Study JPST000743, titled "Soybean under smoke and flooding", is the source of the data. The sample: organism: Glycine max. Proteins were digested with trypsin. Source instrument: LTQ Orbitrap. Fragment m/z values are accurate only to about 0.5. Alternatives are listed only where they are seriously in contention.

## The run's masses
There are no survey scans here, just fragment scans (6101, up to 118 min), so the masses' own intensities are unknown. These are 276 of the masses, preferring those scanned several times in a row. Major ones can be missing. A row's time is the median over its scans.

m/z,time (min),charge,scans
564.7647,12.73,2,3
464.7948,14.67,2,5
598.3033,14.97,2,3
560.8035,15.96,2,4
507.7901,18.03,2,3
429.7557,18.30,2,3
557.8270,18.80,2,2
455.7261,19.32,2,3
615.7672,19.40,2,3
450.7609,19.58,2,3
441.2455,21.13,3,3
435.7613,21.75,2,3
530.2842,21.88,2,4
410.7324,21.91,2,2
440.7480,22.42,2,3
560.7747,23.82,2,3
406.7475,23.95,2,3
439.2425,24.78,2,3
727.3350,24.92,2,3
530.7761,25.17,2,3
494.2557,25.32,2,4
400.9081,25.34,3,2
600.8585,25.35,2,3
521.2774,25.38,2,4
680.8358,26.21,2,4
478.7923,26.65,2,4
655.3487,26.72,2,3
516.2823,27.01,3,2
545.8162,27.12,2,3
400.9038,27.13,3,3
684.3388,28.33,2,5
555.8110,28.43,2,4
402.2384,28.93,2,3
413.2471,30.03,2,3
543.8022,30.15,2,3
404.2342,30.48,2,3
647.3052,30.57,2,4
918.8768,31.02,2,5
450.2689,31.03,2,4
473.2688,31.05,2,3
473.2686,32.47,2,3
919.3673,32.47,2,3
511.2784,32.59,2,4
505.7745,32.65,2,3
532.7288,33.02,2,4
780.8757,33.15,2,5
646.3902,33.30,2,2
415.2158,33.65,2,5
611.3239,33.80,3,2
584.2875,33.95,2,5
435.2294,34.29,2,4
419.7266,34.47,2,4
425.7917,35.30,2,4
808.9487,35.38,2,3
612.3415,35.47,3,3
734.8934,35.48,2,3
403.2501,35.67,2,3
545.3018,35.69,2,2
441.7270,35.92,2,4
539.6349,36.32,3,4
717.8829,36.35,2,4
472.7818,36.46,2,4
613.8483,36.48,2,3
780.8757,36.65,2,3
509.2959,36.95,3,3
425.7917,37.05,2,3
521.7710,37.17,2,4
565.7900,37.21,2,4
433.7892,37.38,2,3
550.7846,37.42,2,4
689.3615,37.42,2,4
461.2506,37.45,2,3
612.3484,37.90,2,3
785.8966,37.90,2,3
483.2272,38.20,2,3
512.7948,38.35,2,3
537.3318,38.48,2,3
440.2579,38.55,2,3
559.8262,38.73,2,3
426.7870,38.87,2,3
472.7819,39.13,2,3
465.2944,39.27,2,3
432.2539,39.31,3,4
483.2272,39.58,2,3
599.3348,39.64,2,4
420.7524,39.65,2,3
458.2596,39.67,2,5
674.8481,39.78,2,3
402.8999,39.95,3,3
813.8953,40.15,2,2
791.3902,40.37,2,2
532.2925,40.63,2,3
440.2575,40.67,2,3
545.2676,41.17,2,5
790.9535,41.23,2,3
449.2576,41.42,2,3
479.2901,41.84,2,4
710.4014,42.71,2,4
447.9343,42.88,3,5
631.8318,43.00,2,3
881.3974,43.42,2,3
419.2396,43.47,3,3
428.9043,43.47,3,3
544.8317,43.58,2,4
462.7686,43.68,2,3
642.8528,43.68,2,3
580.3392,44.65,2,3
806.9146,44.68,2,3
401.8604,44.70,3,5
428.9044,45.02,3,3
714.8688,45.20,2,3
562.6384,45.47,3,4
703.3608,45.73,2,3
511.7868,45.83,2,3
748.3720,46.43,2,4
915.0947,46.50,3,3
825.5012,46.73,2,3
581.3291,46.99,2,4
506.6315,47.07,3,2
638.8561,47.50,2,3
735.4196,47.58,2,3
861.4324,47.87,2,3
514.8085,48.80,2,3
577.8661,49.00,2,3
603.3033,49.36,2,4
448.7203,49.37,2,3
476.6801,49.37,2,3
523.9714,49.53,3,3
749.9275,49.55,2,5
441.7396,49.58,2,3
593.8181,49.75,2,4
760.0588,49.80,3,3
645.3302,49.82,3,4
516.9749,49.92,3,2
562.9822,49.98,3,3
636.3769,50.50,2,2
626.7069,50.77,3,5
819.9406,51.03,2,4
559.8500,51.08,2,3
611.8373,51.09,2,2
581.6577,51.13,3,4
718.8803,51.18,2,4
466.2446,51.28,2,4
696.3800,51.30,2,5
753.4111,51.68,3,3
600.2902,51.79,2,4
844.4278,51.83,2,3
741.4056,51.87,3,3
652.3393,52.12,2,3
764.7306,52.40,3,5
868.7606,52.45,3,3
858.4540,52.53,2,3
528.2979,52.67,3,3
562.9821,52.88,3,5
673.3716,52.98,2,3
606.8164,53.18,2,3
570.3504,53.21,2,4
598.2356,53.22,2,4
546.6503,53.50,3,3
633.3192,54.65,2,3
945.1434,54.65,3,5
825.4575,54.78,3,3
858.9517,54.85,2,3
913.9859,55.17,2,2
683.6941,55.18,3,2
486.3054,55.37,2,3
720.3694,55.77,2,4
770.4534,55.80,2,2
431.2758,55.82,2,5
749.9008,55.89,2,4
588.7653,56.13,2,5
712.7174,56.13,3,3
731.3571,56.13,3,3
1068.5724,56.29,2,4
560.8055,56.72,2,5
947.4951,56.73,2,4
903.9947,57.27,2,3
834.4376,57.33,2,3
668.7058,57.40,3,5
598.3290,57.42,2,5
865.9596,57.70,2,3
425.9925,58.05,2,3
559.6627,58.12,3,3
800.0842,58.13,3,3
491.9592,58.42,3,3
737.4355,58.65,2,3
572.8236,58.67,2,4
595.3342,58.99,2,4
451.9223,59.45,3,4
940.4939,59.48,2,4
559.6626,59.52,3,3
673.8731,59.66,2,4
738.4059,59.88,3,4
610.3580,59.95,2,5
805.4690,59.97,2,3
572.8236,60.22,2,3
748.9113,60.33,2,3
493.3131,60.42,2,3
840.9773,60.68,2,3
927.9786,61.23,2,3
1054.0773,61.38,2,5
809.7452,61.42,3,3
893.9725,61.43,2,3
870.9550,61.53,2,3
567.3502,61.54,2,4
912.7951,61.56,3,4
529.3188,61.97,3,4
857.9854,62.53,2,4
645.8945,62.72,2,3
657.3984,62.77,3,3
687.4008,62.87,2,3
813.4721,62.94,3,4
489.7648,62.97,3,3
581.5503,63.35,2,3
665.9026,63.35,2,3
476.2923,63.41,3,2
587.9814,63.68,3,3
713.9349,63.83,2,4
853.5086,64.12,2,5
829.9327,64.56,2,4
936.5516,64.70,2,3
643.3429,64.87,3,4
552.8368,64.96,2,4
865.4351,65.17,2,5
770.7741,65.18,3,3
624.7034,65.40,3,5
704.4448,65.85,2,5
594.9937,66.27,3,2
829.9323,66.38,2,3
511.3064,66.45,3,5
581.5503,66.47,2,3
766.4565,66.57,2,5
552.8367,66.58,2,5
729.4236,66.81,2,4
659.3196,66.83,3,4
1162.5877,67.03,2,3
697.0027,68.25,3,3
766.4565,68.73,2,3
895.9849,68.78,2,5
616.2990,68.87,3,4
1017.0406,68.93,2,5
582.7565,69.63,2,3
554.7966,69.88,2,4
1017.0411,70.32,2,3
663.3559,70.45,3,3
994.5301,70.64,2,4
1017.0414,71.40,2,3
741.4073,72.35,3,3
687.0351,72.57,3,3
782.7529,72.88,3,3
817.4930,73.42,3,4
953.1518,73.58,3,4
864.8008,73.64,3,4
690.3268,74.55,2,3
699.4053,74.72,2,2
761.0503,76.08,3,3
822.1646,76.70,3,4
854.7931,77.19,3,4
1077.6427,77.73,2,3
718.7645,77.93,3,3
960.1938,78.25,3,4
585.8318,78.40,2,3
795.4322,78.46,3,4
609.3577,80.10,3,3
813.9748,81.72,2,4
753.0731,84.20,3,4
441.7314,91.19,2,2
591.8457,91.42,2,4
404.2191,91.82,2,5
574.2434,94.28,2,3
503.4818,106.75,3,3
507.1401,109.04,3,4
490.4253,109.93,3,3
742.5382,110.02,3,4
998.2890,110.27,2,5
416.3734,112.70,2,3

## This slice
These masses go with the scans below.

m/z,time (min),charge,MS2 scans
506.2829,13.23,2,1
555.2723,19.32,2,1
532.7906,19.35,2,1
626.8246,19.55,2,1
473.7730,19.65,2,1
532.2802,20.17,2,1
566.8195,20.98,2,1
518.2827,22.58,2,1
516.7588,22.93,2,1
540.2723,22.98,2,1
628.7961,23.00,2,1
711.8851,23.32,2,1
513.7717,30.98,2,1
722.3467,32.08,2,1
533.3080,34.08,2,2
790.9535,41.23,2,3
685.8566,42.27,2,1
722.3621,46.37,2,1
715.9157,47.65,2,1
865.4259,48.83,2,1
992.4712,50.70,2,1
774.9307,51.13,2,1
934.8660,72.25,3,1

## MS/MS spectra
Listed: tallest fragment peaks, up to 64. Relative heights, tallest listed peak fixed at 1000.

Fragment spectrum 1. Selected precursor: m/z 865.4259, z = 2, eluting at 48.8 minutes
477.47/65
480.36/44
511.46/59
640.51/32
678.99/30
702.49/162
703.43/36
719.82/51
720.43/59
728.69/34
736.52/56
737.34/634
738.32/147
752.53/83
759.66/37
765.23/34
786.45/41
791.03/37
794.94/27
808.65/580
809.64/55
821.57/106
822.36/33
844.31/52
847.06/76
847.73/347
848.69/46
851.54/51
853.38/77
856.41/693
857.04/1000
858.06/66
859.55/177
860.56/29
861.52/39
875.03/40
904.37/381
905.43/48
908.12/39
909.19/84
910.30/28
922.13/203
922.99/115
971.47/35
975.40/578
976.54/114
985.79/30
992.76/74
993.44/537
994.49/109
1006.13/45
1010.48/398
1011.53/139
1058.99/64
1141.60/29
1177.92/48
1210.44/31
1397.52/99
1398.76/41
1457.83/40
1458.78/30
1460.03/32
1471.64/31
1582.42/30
Marked peaks: [(737.34, "y6+"), (909.19, "y8+ +TA"), (1010.48, "y9+ +T"), (1210.44, "y11+ +TV"), (821.57, "b8+"), (922.13, "b9+ +T"), (993.44, "b10+ +A"), (1397.52, "b14+"), (702.49, "b7-H2O+"), (904.37, "b9-H2O+"), (975.40, "b10-H2O+"), (808.65, "y7+ or y15++"), (856.41, "precursor-H2O++"), (703.43, "b7-H2O+ isotope"), (738.32, "y6+ isotope"), (905.43, "b9-H2O+ isotope"), (910.30, "y8+ isotope"), (922.99, "b9+ isotope"), (976.54, "b10-H2O+ isotope"), (994.49, "b10+ isotope"), (1011.53, "y9+ isotope")]
Possible identities:
1. (+42.01)-AFSTATVTTAPYGSWK (0.99)

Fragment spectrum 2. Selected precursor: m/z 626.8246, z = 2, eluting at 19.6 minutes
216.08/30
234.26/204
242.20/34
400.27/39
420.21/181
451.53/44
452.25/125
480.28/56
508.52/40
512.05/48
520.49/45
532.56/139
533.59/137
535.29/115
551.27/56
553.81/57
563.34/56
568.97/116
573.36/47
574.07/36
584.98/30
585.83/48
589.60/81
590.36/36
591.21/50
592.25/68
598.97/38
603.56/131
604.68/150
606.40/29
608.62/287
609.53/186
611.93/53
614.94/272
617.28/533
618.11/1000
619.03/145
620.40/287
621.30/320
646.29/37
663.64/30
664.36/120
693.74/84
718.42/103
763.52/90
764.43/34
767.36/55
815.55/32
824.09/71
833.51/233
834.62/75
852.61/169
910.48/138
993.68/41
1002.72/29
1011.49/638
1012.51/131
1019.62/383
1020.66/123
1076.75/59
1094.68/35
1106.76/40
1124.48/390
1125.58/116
Marked peaks: [(234.26, "y2+ +SK"), (420.21, "y4+ +GE"), (535.29, "y5+ +D"), (664.36, "y6+ +E"), (763.52, "y7+ +V"), (910.48, "y8+ +F"), (1011.49, "y9+ +T"), (1124.48, "y10+ +I"), (242.20, "b2+ +KI"), (718.42, "b6+"), (833.51, "b7+ +D"), (1019.62, "b9+ +GE"), (646.29, "y6-H2O+"), (815.55, "b7-H2O+"), (618.11, "precursor-H2O++"), (764.43, "y7+ isotope"), (834.62, "b7+ isotope"), (1012.51, "y9+ isotope"), (1020.66, "b9+ isotope"), (1125.58, "y10+ isotope")]
Possible identities:
1. KITFVEDGESK (0.99)

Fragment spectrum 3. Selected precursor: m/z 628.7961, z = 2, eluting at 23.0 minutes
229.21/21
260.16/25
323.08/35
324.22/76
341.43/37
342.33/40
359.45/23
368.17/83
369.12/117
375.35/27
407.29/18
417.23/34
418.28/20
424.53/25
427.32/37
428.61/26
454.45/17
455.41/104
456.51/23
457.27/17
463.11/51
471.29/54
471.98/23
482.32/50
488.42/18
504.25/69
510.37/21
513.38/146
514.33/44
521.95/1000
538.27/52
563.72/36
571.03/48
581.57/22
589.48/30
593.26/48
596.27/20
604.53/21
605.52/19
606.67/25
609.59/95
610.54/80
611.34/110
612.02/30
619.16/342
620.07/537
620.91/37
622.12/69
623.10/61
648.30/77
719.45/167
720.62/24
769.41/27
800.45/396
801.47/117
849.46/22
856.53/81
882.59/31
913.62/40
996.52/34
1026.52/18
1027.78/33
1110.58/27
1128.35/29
Marked peaks: [(375.35, "y3+ +NNK"), (488.42, "y4+ +L"), (648.30, "y5+ +C(+57.02)"), (719.45, "y6+ +A"), (856.53, "y7+ +H"), (521.95, "y8++ +W"), (538.27, "b4+"), (609.59, "b5+ +A"), (769.41, "b6+ +C(+57.02)"), (882.59, "b7+ +L"), (996.52, "b8+ +N"), (1110.58, "b9+ +N"), (471.29, "y4-NH3+"), (510.37, "a4+"), (620.07, "precursor-H2O++"), (720.62, "y6+ isotope")]
Possible identities:
1. VDWHAC(+57.02)LNNK (0.99)

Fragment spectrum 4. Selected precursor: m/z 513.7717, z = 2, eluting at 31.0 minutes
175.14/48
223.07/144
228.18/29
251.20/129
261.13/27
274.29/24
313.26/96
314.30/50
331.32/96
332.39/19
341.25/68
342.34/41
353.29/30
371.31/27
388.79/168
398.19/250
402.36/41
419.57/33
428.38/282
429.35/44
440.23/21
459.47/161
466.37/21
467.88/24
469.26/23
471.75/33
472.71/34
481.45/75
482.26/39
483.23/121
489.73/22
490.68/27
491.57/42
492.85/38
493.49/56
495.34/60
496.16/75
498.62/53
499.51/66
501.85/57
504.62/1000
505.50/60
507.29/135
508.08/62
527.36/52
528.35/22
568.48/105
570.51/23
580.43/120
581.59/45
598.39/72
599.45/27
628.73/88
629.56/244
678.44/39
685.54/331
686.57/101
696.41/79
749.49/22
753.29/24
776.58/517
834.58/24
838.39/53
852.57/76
Marked peaks: [(274.29, "y2+ +VR"), (331.32, "y3+ +G"), (402.36, "y4+ +A"), (459.47, "y5+ +G"), (629.56, "y7+ +LG"), (776.58, "y8+ +F"), (388.79, "y8++"), (251.20, "b2+ +SY"), (398.19, "b3+ +F"), (568.48, "b5+ +LG"), (696.41, "b7+ +GA"), (852.57, "b9+ +GV"), (313.26, "y3-H2O+"), (678.44, "b7-H2O+"), (834.58, "b9-H2O+"), (504.62, "precursor-H2O++")]
Possible identities:
1. SYFLGGAGVR (0.99)

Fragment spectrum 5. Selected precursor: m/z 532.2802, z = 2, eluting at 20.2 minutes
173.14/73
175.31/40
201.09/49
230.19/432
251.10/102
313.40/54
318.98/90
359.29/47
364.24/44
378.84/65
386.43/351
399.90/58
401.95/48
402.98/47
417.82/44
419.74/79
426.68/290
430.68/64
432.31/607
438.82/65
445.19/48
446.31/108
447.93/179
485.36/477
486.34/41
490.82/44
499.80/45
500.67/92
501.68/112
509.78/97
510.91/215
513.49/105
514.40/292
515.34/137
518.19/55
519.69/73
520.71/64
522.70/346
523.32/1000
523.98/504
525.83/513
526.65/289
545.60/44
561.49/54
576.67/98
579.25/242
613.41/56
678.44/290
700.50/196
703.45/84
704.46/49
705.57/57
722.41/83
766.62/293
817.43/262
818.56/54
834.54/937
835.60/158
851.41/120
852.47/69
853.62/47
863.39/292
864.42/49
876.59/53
Marked peaks: [(230.19, "y2+ +PN"), (386.43, "y3+ +R"), (485.36, "y4+ +V"), (613.41, "y5+ +Q"), (700.50, "y6+ +S"), (863.39, "y7+ +Y"), (432.31, "y7++"), (201.09, "b2+ +SL"), (364.24, "b3+ +Y"), (579.25, "b5+ +SQ"), (678.44, "b6+ +V"), (834.54, "b7+ +R"), (561.49, "b5-H2O+"), (817.43, "b7-NH3+"), (173.14, "a2+"), (523.32, "precursor-H2O++"), (486.34, "y4+ isotope"), (818.56, "b7-NH3+ isotope"), (835.60, "b7+ isotope"), (864.42, "y7+ isotope")]
Possible identities:
1. SLYSQVRPN (0.99)

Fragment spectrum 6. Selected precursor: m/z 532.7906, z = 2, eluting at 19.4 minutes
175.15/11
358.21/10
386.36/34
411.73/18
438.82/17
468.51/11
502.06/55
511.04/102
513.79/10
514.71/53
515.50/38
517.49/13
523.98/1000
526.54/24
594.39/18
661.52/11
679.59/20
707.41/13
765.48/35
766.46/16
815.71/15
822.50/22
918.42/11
Marked peaks: [(386.36, "y4+"), (822.50, "y8+"), (523.98, "precursor-H2O++")]
Possible identities:
1. EIDLAHPAAK (0.35)
2. ELDLAHPAAK (0.35)
3. EIDIAHPAAK (0.15)
4. ELDIAHPAAK (0.15)

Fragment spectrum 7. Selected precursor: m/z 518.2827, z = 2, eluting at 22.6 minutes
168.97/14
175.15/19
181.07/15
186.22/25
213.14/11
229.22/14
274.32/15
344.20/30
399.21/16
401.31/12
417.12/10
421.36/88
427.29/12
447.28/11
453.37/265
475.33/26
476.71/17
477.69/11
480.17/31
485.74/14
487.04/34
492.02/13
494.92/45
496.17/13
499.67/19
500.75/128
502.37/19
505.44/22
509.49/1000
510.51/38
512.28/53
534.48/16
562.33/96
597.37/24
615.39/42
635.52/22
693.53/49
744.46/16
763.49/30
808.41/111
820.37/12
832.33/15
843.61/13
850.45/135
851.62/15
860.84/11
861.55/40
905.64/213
Marked peaks: [(421.36, "y3+ +FVR"), (635.52, "y5+ +TI"), (763.49, "y6+ +Q"), (850.45, "y7+ +S"), (186.22, "b2+ +GQ"), (615.39, "b6+"), (861.55, "b8+ +FV"), (597.37, "b6-H2O+"), (509.49, "precursor-H2O++"), (851.62, "y7+ isotope")]
Possible identities:
1. GQSQTIFVR (0.99)

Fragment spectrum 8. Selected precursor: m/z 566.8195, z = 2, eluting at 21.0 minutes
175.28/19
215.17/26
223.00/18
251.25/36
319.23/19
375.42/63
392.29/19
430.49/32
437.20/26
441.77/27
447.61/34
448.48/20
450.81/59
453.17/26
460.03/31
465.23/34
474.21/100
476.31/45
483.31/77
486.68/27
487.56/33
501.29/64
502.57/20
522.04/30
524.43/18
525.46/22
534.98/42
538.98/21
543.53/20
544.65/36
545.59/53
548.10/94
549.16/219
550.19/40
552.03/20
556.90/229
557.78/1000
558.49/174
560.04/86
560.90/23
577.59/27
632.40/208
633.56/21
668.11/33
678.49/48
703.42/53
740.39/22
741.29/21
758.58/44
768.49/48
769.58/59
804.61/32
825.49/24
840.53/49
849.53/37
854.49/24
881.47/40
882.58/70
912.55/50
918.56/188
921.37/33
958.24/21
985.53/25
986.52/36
Marked peaks: [(375.42, "y3+ +TVR"), (474.21, "y4+ +V"), (632.40, "y6+ +SA"), (703.42, "y7+ +A"), (804.61, "y8+ +T"), (918.56, "y9+ +N"), (215.17, "b2+ +TL"), (501.29, "b5+ +NTA"), (758.58, "b8+ +SAV"), (483.31, "b5-H2O+"), (740.39, "b8-H2O+"), (557.78, "precursor-H2O++"), (633.56, "y6+ isotope")]
Possible identities:
1. TLNTASAVTVR (0.99)

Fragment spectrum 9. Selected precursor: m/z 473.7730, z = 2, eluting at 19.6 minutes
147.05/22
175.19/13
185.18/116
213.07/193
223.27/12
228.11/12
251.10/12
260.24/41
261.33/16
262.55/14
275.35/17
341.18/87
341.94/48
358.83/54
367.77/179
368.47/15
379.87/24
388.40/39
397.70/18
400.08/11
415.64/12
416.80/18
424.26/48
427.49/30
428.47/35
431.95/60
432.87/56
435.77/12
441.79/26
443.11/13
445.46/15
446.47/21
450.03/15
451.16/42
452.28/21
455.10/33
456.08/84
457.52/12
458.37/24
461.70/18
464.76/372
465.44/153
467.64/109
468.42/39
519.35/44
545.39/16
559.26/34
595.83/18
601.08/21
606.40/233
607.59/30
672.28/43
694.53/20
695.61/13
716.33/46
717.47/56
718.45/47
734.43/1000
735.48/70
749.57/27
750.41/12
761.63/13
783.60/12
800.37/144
Marked peaks: [(147.05, "y1+ +K"), (388.40, "y3+ +IQ"), (519.35, "y4+ +M"), (260.24, "y4++"), (606.40, "y5+ +S"), (734.43, "y6+ +Q"), (367.77, "y6++"), (424.26, "y7++ +I"), (213.07, "b2+ +VI"), (341.18, "b3+ +Q"), (559.26, "b5+ +SM"), (672.28, "b6+ +I"), (800.37, "b7+ +Q"), (716.33, "y6-H2O+"), (185.18, "a2+"), (464.76, "precursor-H2O++"), (607.59, "y5+ isotope"), (735.48, "y6+ isotope")]
Possible identities:
1. VIQSMIQK (0.99)

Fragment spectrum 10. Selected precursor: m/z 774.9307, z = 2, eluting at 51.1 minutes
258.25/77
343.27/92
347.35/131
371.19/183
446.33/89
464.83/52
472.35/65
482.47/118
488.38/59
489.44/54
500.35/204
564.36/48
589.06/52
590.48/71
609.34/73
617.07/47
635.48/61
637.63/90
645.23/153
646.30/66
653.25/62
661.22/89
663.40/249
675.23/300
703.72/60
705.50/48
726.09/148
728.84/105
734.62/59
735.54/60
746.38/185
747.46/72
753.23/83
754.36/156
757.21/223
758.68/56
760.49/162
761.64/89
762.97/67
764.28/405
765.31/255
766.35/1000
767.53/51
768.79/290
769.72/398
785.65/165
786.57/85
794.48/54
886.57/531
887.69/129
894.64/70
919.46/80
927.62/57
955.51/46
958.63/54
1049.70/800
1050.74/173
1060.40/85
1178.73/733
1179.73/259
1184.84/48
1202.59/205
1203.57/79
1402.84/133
Marked peaks: [(347.35, "y3+ +SLK"), (446.33, "y4+ +V"), (785.65, "y7+ +PLE"), (886.57, "y8+ +T"), (1049.70, "y9+ +Y"), (1178.73, "y10+ +E"), (675.23, "y12++ +GI"), (258.25, "b3+ +SLG"), (371.19, "b4+ +I"), (500.35, "b5+ +E"), (663.40, "b6+ +Y"), (764.28, "b7+ +T"), (1202.59, "b11+"), (1402.84, "b13+ +SL"), (637.63, "y11-H2O++"), (482.47, "b5-H2O+"), (746.38, "b7-H2O+"), (1184.84, "b11-H2O+"), (343.27, "a4+"), (472.35, "a5+"), (635.48, "a6+"), (766.35, "precursor-H2O++"), (765.31, "b7+ isotope"), (786.57, "y7+ isotope"), (887.69, "y8+ isotope"), (1050.74, "y9+ isotope"), (1179.73, "y10+ isotope"), (1203.57, "b11+ isotope")]
Possible identities:
1. SLGIEYTPLEVSLK (0.99)

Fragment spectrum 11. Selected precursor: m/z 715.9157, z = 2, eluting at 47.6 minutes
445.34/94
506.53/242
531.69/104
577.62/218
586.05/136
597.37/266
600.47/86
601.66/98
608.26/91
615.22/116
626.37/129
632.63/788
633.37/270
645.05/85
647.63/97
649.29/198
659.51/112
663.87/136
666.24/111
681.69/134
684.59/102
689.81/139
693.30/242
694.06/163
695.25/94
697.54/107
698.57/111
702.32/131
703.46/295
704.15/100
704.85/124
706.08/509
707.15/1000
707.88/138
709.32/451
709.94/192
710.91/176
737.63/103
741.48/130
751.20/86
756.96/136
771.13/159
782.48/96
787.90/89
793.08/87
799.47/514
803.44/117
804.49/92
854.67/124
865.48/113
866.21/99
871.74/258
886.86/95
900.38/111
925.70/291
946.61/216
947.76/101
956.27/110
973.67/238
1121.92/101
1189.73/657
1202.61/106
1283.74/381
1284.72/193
Marked peaks: [(799.47, "y7+"), (946.61, "y8+ +F"), (1189.73, "y10+ +NE"), (659.51, "y11++ +K"), (782.48, "y7-NH3+"), (707.15, "precursor-H2O++"), (947.76, "y8+ isotope")]
Possible identities:
1. LKNEFPELLSIK (0.85)

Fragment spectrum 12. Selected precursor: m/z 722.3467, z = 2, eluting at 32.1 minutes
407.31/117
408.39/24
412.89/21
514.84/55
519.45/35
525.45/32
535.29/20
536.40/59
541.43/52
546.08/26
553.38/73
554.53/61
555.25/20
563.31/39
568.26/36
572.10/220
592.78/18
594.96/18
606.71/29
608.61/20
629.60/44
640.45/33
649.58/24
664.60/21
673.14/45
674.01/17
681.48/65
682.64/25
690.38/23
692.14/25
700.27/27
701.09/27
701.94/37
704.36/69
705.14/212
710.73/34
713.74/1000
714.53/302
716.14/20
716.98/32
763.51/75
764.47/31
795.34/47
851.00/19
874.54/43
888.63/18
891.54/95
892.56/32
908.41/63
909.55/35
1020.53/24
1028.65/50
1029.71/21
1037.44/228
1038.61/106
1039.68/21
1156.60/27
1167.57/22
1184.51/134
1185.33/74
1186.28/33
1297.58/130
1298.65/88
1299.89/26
Marked peaks: [(407.31, "y3+ +FLK"), (536.40, "y4+ +E"), (763.51, "y6+ +NL"), (891.54, "y7+ +Q"), (1028.65, "y8+ +H"), (514.84, "y8++"), (572.10, "y9++ +N"), (553.38, "b5+"), (795.34, "b7+ +QN"), (908.41, "b8+ +L"), (1037.44, "b9+ +E"), (1184.51, "b10+ +F"), (1297.58, "b11+ +L"), (874.54, "y7-NH3+"), (535.29, "b5-H2O+"), (1020.53, "b9-NH3+"), (1167.57, "b10-NH3+"), (713.74, "precursor-H2O++"), (408.39, "y3+ isotope"), (764.47, "y6+ isotope"), (892.56, "y7+ isotope"), (909.55, "b8+ isotope"), (1029.71, "y8+ isotope"), (1038.61, "b9+ isotope"), (1185.33, "b10+ isotope"), (1298.65, "b11+ isotope")]
Possible identities:
1. (+42.01)-GSDNHQNLEFLK (0.99)

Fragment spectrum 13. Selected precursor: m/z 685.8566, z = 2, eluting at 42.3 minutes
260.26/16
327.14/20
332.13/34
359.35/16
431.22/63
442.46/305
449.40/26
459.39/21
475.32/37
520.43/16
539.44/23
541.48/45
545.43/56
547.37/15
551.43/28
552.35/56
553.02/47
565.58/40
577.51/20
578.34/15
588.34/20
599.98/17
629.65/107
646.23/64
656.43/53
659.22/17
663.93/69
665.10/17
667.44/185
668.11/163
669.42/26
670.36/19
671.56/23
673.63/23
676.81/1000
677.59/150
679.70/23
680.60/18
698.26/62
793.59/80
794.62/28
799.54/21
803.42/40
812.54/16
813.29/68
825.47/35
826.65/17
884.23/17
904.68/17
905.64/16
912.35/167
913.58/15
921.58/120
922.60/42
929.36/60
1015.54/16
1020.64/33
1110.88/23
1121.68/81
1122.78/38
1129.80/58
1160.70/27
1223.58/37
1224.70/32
Marked peaks: [(442.46, "y4+"), (541.48, "y5+ +V"), (656.43, "y6+ +D"), (803.42, "y7+ +F"), (1129.80, "y11+"), (565.58, "y11++"), (929.36, "b9+"), (551.43, "b6-NH3+"), (698.26, "b7-NH3+"), (813.29, "b8-NH3+"), (912.35, "b9-NH3+"), (1121.68, "b11-H2O+"), (676.81, "precursor-H2O++"), (1122.78, "b11-H2O+ isotope")]
Possible identities:
1. QLGGPDFDVPLGR (0.99)

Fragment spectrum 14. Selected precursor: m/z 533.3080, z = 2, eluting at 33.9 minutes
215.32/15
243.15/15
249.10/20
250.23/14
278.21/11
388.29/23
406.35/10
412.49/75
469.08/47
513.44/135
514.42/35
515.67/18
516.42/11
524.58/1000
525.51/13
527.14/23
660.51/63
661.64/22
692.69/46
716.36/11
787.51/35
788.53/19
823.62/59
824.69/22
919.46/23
Marked peaks: [(513.44, "y4+"), (660.51, "y5+ +F"), (823.62, "y6+ +Y"), (412.49, "y6++"), (469.08, "y7++ +L"), (919.46, "b7+"), (388.29, "b3-H2O+"), (524.58, "precursor-H2O++"), (514.42, "y4+ isotope"), (661.64, "y5+ isotope"), (824.69, "y6+ isotope")]
Possible identities:
1. ELYFPLRK (0.50)
2. EIYFPLRK (0.50)

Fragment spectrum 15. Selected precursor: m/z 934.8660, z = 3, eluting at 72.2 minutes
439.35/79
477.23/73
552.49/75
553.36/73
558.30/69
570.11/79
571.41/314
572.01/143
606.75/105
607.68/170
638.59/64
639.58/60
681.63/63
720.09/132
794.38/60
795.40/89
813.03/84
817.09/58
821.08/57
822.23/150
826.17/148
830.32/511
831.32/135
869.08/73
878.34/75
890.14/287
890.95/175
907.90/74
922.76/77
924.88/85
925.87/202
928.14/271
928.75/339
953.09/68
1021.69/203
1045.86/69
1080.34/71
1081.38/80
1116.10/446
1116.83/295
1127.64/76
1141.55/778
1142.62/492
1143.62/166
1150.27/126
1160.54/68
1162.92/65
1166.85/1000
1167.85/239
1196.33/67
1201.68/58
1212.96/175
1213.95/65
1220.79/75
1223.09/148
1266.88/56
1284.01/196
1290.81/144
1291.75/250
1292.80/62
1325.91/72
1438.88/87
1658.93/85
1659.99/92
Marked peaks: [(477.23, "y4+"), (1141.55, "y11+"), (571.41, "y11++"), (1212.96, "y12+ +A"), (1325.91, "y13+ +I"), (1438.88, "y14+ +L"), (720.09, "y14++"), (826.17, "y16++ +PD"), (890.14, "y17++ +K"), (1116.10, "y21++"), (1223.09, "y23++ +IT"), (795.40, "b8+"), (1021.69, "b10+ +IL"), (681.63, "b13++ +KPD"), (1658.93, "b16+ +LIA"), (830.32, "b16++"), (1284.01, "b25++"), (817.09, "y16-H2O++"), (552.49, "b6-H2O+"), (821.08, "b16-H2O++"), (928.14, "precursor-H2O+++"), (1142.62, "y11+ isotope"), (1213.95, "y12+ isotope"), (1659.99, "b16+ isotope")]
Possible identities:
1. GPNSITPQILKPDLIAPGVNILAGWSK with an M+3 precursor (0.65)
2. GPNSITPQILKPDLIAPGVN(+0.98)ILAGWSK with an M+2 precursor (0.20)

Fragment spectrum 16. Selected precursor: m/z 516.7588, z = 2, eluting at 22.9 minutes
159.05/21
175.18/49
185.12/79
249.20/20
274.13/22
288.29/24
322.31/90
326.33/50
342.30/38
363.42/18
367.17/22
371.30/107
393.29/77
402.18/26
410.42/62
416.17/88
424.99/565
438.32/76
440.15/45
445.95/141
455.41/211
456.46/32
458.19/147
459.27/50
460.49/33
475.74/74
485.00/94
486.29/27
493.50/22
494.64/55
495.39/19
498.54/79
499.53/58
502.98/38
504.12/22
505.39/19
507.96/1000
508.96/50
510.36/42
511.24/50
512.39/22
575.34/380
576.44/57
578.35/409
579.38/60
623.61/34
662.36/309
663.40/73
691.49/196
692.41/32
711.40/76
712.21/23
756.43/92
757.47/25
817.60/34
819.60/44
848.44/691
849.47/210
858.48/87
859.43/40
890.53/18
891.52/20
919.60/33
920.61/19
Marked peaks: [(175.18, "y1+ +R"), (575.34, "y5+"), (662.36, "y6+ +S"), (848.44, "y7+ +W"), (424.99, "y7++"), (919.60, "y8+ +A"), (185.12, "b2+ +IA"), (371.30, "b3+ +W"), (458.19, "b4+ +S"), (858.48, "b8+"), (507.96, "precursor-H2O++"), (159.05, "immonium W"), (459.27, "b4+ isotope"), (576.44, "y5+ isotope"), (663.40, "y6+ isotope"), (849.47, "y7+ isotope"), (859.43, "b8+ isotope"), (920.61, "y8+ isotope")]
Possible identities:
1. IAWSPDTSR (0.99)

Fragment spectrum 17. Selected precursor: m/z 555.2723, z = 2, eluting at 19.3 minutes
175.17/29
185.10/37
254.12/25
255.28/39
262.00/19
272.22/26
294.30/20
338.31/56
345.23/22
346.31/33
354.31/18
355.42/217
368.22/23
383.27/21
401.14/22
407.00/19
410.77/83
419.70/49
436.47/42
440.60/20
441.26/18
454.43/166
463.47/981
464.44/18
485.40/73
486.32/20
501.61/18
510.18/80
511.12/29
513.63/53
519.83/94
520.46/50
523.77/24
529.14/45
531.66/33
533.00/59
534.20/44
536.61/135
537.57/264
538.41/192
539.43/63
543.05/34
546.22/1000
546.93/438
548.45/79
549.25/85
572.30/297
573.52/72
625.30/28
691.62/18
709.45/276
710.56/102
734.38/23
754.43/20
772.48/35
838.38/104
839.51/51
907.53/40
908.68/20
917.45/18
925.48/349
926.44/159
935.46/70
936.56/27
Marked peaks: [(175.17, "y1+ +R"), (338.31, "y2+ +Y"), (485.40, "y3+ +F"), (572.30, "y4+ +S"), (709.45, "y5+ +H"), (355.42, "y5++"), (838.38, "y6+ +E"), (925.48, "y7+ +S"), (463.47, "y7++"), (519.83, "y8++ +L"), (185.10, "b2+ +AL"), (272.22, "b3+ +S"), (401.14, "b4+ +E"), (625.30, "b6+ +HS"), (772.48, "b7+ +F"), (935.46, "b8+ +Y"), (410.77, "y6-H2O++"), (454.43, "y7-H2O++"), (254.12, "b3-H2O+"), (383.27, "b4-H2O+"), (754.43, "b7-H2O+"), (917.45, "b8-H2O+"), (546.22, "precursor-H2O++"), (486.32, "y3+ isotope"), (710.56, "y5+ isotope"), (839.51, "y6+ isotope"), (926.44, "y7+ isotope"), (936.56, "b8+ isotope")]
Possible identities:
1. ALSEHSFYR (0.99)

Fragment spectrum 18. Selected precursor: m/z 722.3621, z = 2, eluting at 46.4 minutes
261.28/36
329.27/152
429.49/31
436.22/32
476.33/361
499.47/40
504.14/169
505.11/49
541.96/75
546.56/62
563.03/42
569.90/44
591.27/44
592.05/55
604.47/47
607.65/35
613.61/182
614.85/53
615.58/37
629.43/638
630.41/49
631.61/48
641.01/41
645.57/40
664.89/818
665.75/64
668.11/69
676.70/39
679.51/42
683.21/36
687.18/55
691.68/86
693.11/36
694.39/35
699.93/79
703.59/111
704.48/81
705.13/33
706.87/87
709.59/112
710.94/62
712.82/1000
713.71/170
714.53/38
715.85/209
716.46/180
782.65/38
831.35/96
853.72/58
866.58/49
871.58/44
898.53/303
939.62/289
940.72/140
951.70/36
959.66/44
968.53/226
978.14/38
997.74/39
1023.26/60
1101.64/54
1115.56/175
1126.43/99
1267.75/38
Marked peaks: [(329.27, "y3+ +PGR"), (476.33, "y4+ +F"), (898.53, "y7+ +WVH"), (997.74, "y8+ +V"), (499.47, "y8++"), (629.43, "y10++ +PY"), (664.89, "y11++ +A"), (831.35, "b7+"), (968.53, "b8+ +H"), (1115.56, "b9+ +F")]
Possible identities:
1. DAPYVWVHFPGR (0.99)

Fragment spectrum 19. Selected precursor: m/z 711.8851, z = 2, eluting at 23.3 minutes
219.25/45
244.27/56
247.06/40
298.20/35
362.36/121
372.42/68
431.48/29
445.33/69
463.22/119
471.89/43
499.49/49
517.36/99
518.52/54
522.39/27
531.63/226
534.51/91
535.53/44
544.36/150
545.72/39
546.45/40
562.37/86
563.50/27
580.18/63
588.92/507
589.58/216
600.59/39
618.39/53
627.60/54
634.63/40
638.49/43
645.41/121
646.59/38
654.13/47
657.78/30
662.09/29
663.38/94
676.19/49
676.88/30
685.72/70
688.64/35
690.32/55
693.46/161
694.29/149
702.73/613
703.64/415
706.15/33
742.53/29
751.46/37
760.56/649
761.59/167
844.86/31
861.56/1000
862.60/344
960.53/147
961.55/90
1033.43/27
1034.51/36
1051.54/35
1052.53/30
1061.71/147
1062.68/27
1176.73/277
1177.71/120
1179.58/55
Marked peaks: [(244.27, "y2+ +PK"), (372.42, "y3+ +K"), (760.56, "y6+ +PQY"), (861.56, "y7+ +T"), (431.48, "y7++"), (960.53, "y8+ +V"), (1061.71, "y9+ +T"), (531.63, "y9++"), (1176.73, "y10+ +D"), (588.92, "y10++"), (638.49, "y11++ +V"), (362.36, "b3+ +FVD"), (463.22, "b4+ +T"), (562.37, "b5+ +V"), (1051.54, "b9+"), (1179.58, "b10+ +K"), (517.36, "y4-H2O+"), (445.33, "b4-H2O+"), (544.36, "b5-H2O+"), (1034.51, "b9-NH3+"), (219.25, "a2+"), (534.51, "a5+"), (645.41, "b6-H2O+ or y5-H2O+"), (663.38, "b6+ or y5+"), (702.73, "precursor-H2O++"), (563.50, "b5+ isotope"), (761.59, "y6+ isotope"), (862.60, "y7+ isotope"), (961.55, "y8+ isotope"), (1062.68, "y9+ isotope"), (1177.71, "y10+ isotope")]
Possible identities:
1. FVDTVTPQYKPK (0.99)

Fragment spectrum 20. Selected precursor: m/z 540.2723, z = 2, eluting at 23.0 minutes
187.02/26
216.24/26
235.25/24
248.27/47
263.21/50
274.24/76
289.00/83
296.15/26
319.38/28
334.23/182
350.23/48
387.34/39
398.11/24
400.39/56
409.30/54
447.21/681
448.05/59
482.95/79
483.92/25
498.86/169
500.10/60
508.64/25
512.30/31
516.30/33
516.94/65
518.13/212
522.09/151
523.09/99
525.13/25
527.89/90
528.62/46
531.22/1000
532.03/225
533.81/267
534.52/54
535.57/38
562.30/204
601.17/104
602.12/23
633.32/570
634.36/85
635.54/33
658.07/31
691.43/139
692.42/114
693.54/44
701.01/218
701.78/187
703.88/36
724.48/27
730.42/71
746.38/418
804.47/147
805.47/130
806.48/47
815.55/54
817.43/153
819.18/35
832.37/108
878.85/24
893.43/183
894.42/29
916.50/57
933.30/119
Marked peaks: [(248.27, "y2+ +TK"), (562.30, "y5+ +NEA"), (633.32, "y6+ +A"), (746.38, "y7+ +L"), (893.43, "y8+ +F"), (187.02, "b2+ +DA"), (334.23, "b3+ +F"), (447.21, "b4+ +L"), (518.13, "b5+ +A"), (832.37, "b8+ +NEA"), (933.30, "b9+ +T"), (531.22, "precursor-H2O++"), (448.05, "b4+ isotope"), (634.36, "y6+ isotope"), (894.42, "y8+ isotope")]
Possible identities:
1. DAFLANEATK (0.99)

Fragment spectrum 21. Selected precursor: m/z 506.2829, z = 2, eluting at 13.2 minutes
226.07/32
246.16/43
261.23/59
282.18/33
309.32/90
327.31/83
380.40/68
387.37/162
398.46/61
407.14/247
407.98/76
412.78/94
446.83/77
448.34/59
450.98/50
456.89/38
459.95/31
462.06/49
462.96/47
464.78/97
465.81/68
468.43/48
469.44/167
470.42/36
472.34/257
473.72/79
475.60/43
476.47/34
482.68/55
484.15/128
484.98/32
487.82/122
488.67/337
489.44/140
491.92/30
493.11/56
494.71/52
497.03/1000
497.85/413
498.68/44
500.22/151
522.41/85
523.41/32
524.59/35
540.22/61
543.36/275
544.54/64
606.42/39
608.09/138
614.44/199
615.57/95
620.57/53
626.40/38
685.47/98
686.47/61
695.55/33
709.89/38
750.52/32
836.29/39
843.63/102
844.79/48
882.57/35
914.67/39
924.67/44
Marked peaks: [(472.34, "y4+"), (543.36, "y5+ +A"), (614.44, "y6+ +A"), (685.47, "y7+ +A"), (843.63, "y9+ +GT"), (914.67, "y10+ +A"), (327.31, "b4+"), (469.44, "b6+ +AA"), (309.32, "b4-H2O+"), (522.41, "b7-H2O+"), (497.03, "precursor-H2O++"), (470.42, "b6+ isotope"), (523.41, "b7-H2O+ isotope"), (544.54, "y5+ isotope"), (615.57, "y6+ isotope"), (844.79, "y9+ isotope")]
Possible identities:
1. PAGTAAAPVRT (0.99)

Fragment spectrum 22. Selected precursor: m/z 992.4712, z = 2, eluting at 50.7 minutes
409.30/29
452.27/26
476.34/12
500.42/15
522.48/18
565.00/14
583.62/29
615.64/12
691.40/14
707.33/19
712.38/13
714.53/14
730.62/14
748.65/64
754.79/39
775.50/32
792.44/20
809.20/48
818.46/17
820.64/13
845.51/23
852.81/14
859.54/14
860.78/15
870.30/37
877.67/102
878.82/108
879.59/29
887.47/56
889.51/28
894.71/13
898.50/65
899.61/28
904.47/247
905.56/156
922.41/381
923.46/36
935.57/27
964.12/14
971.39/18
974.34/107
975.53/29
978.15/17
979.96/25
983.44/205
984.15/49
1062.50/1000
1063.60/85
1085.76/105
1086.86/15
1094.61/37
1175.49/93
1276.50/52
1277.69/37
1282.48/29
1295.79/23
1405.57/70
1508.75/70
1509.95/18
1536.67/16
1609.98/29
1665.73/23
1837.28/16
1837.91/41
Marked peaks: [(707.33, "y6+"), (1062.50, "y9+ +PEE"), (1175.49, "y10+ +I"), (1276.50, "y11+ +T"), (1405.57, "y12+ +E"), (878.82, "y15++ +FGF"), (935.57, "y16++ +I"), (809.20, "b7+"), (922.41, "b8+ +I"), (1536.67, "b13+"), (1665.73, "b14+ +E"), (1837.91, "b16+ +AT"), (792.44, "b7-NH3+"), (904.47, "b8-H2O+"), (1508.75, "a13+"), (983.44, "precursor-H2O++"), (905.56, "b8-H2O+ isotope"), (923.46, "b8+ isotope"), (1063.60, "y9+ isotope")]
Possible identities:
1. NIFGFETIPEEC(+57.02)VEATK (0.99)

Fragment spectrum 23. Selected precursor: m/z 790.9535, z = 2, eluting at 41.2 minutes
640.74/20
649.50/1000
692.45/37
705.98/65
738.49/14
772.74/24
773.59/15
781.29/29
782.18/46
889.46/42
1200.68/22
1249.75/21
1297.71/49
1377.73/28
Marked peaks: [(889.46, "y8+"), (1200.68, "y11+ +PTI"), (1297.71, "y12+ +P"), (649.50, "y12++"), (705.98, "y13++ +L"), (692.45, "b7+"), (1249.75, "b12+"), (1377.73, "b13+ +Q"), (782.18, "precursor-H2O++")]
Possible identities:
1. GLLPPTITSQQLQGK (0.90)

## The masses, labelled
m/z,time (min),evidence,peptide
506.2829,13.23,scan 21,PAGTAAAPVRT
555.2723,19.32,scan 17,ALSEHSFYR
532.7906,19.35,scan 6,EIDLAHPAAK (I or L uncertain)
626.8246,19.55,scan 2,KITFVEDGESK
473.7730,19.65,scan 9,VIQSMIQK
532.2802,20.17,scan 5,SLYSQVRPN
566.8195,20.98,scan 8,TLNTASAVTVR
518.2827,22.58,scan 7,GQSQTIFVR
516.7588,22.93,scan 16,IAWSPDTSR
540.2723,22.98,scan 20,DAFLANEATK
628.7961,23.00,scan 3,VDWHAC(+57.02)LNNK
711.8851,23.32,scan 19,FVDTVTPQYKPK
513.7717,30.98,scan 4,SYFLGGAGVR
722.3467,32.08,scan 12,(+42.01)-GSDNHQNLEFLK
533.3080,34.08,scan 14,ELYFPLRK (I or L uncertain)
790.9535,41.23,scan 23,GLLPPTITSQQLQGK
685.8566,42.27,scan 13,QLGGPDFDVPLGR
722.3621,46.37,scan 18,DAPYVWVHFPGR
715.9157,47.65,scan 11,LKNEFPELLSIK
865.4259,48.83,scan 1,(+42.01)-AFSTATVTTAPYGSWK
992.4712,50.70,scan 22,NIFGFETIPEEC(+57.02)VEATK
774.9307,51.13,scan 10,SLGIEYTPLEVSLK
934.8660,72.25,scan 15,GPNSITPQILKPDLIAPGVNILAGWSK with an M+3 precursor (uncertain)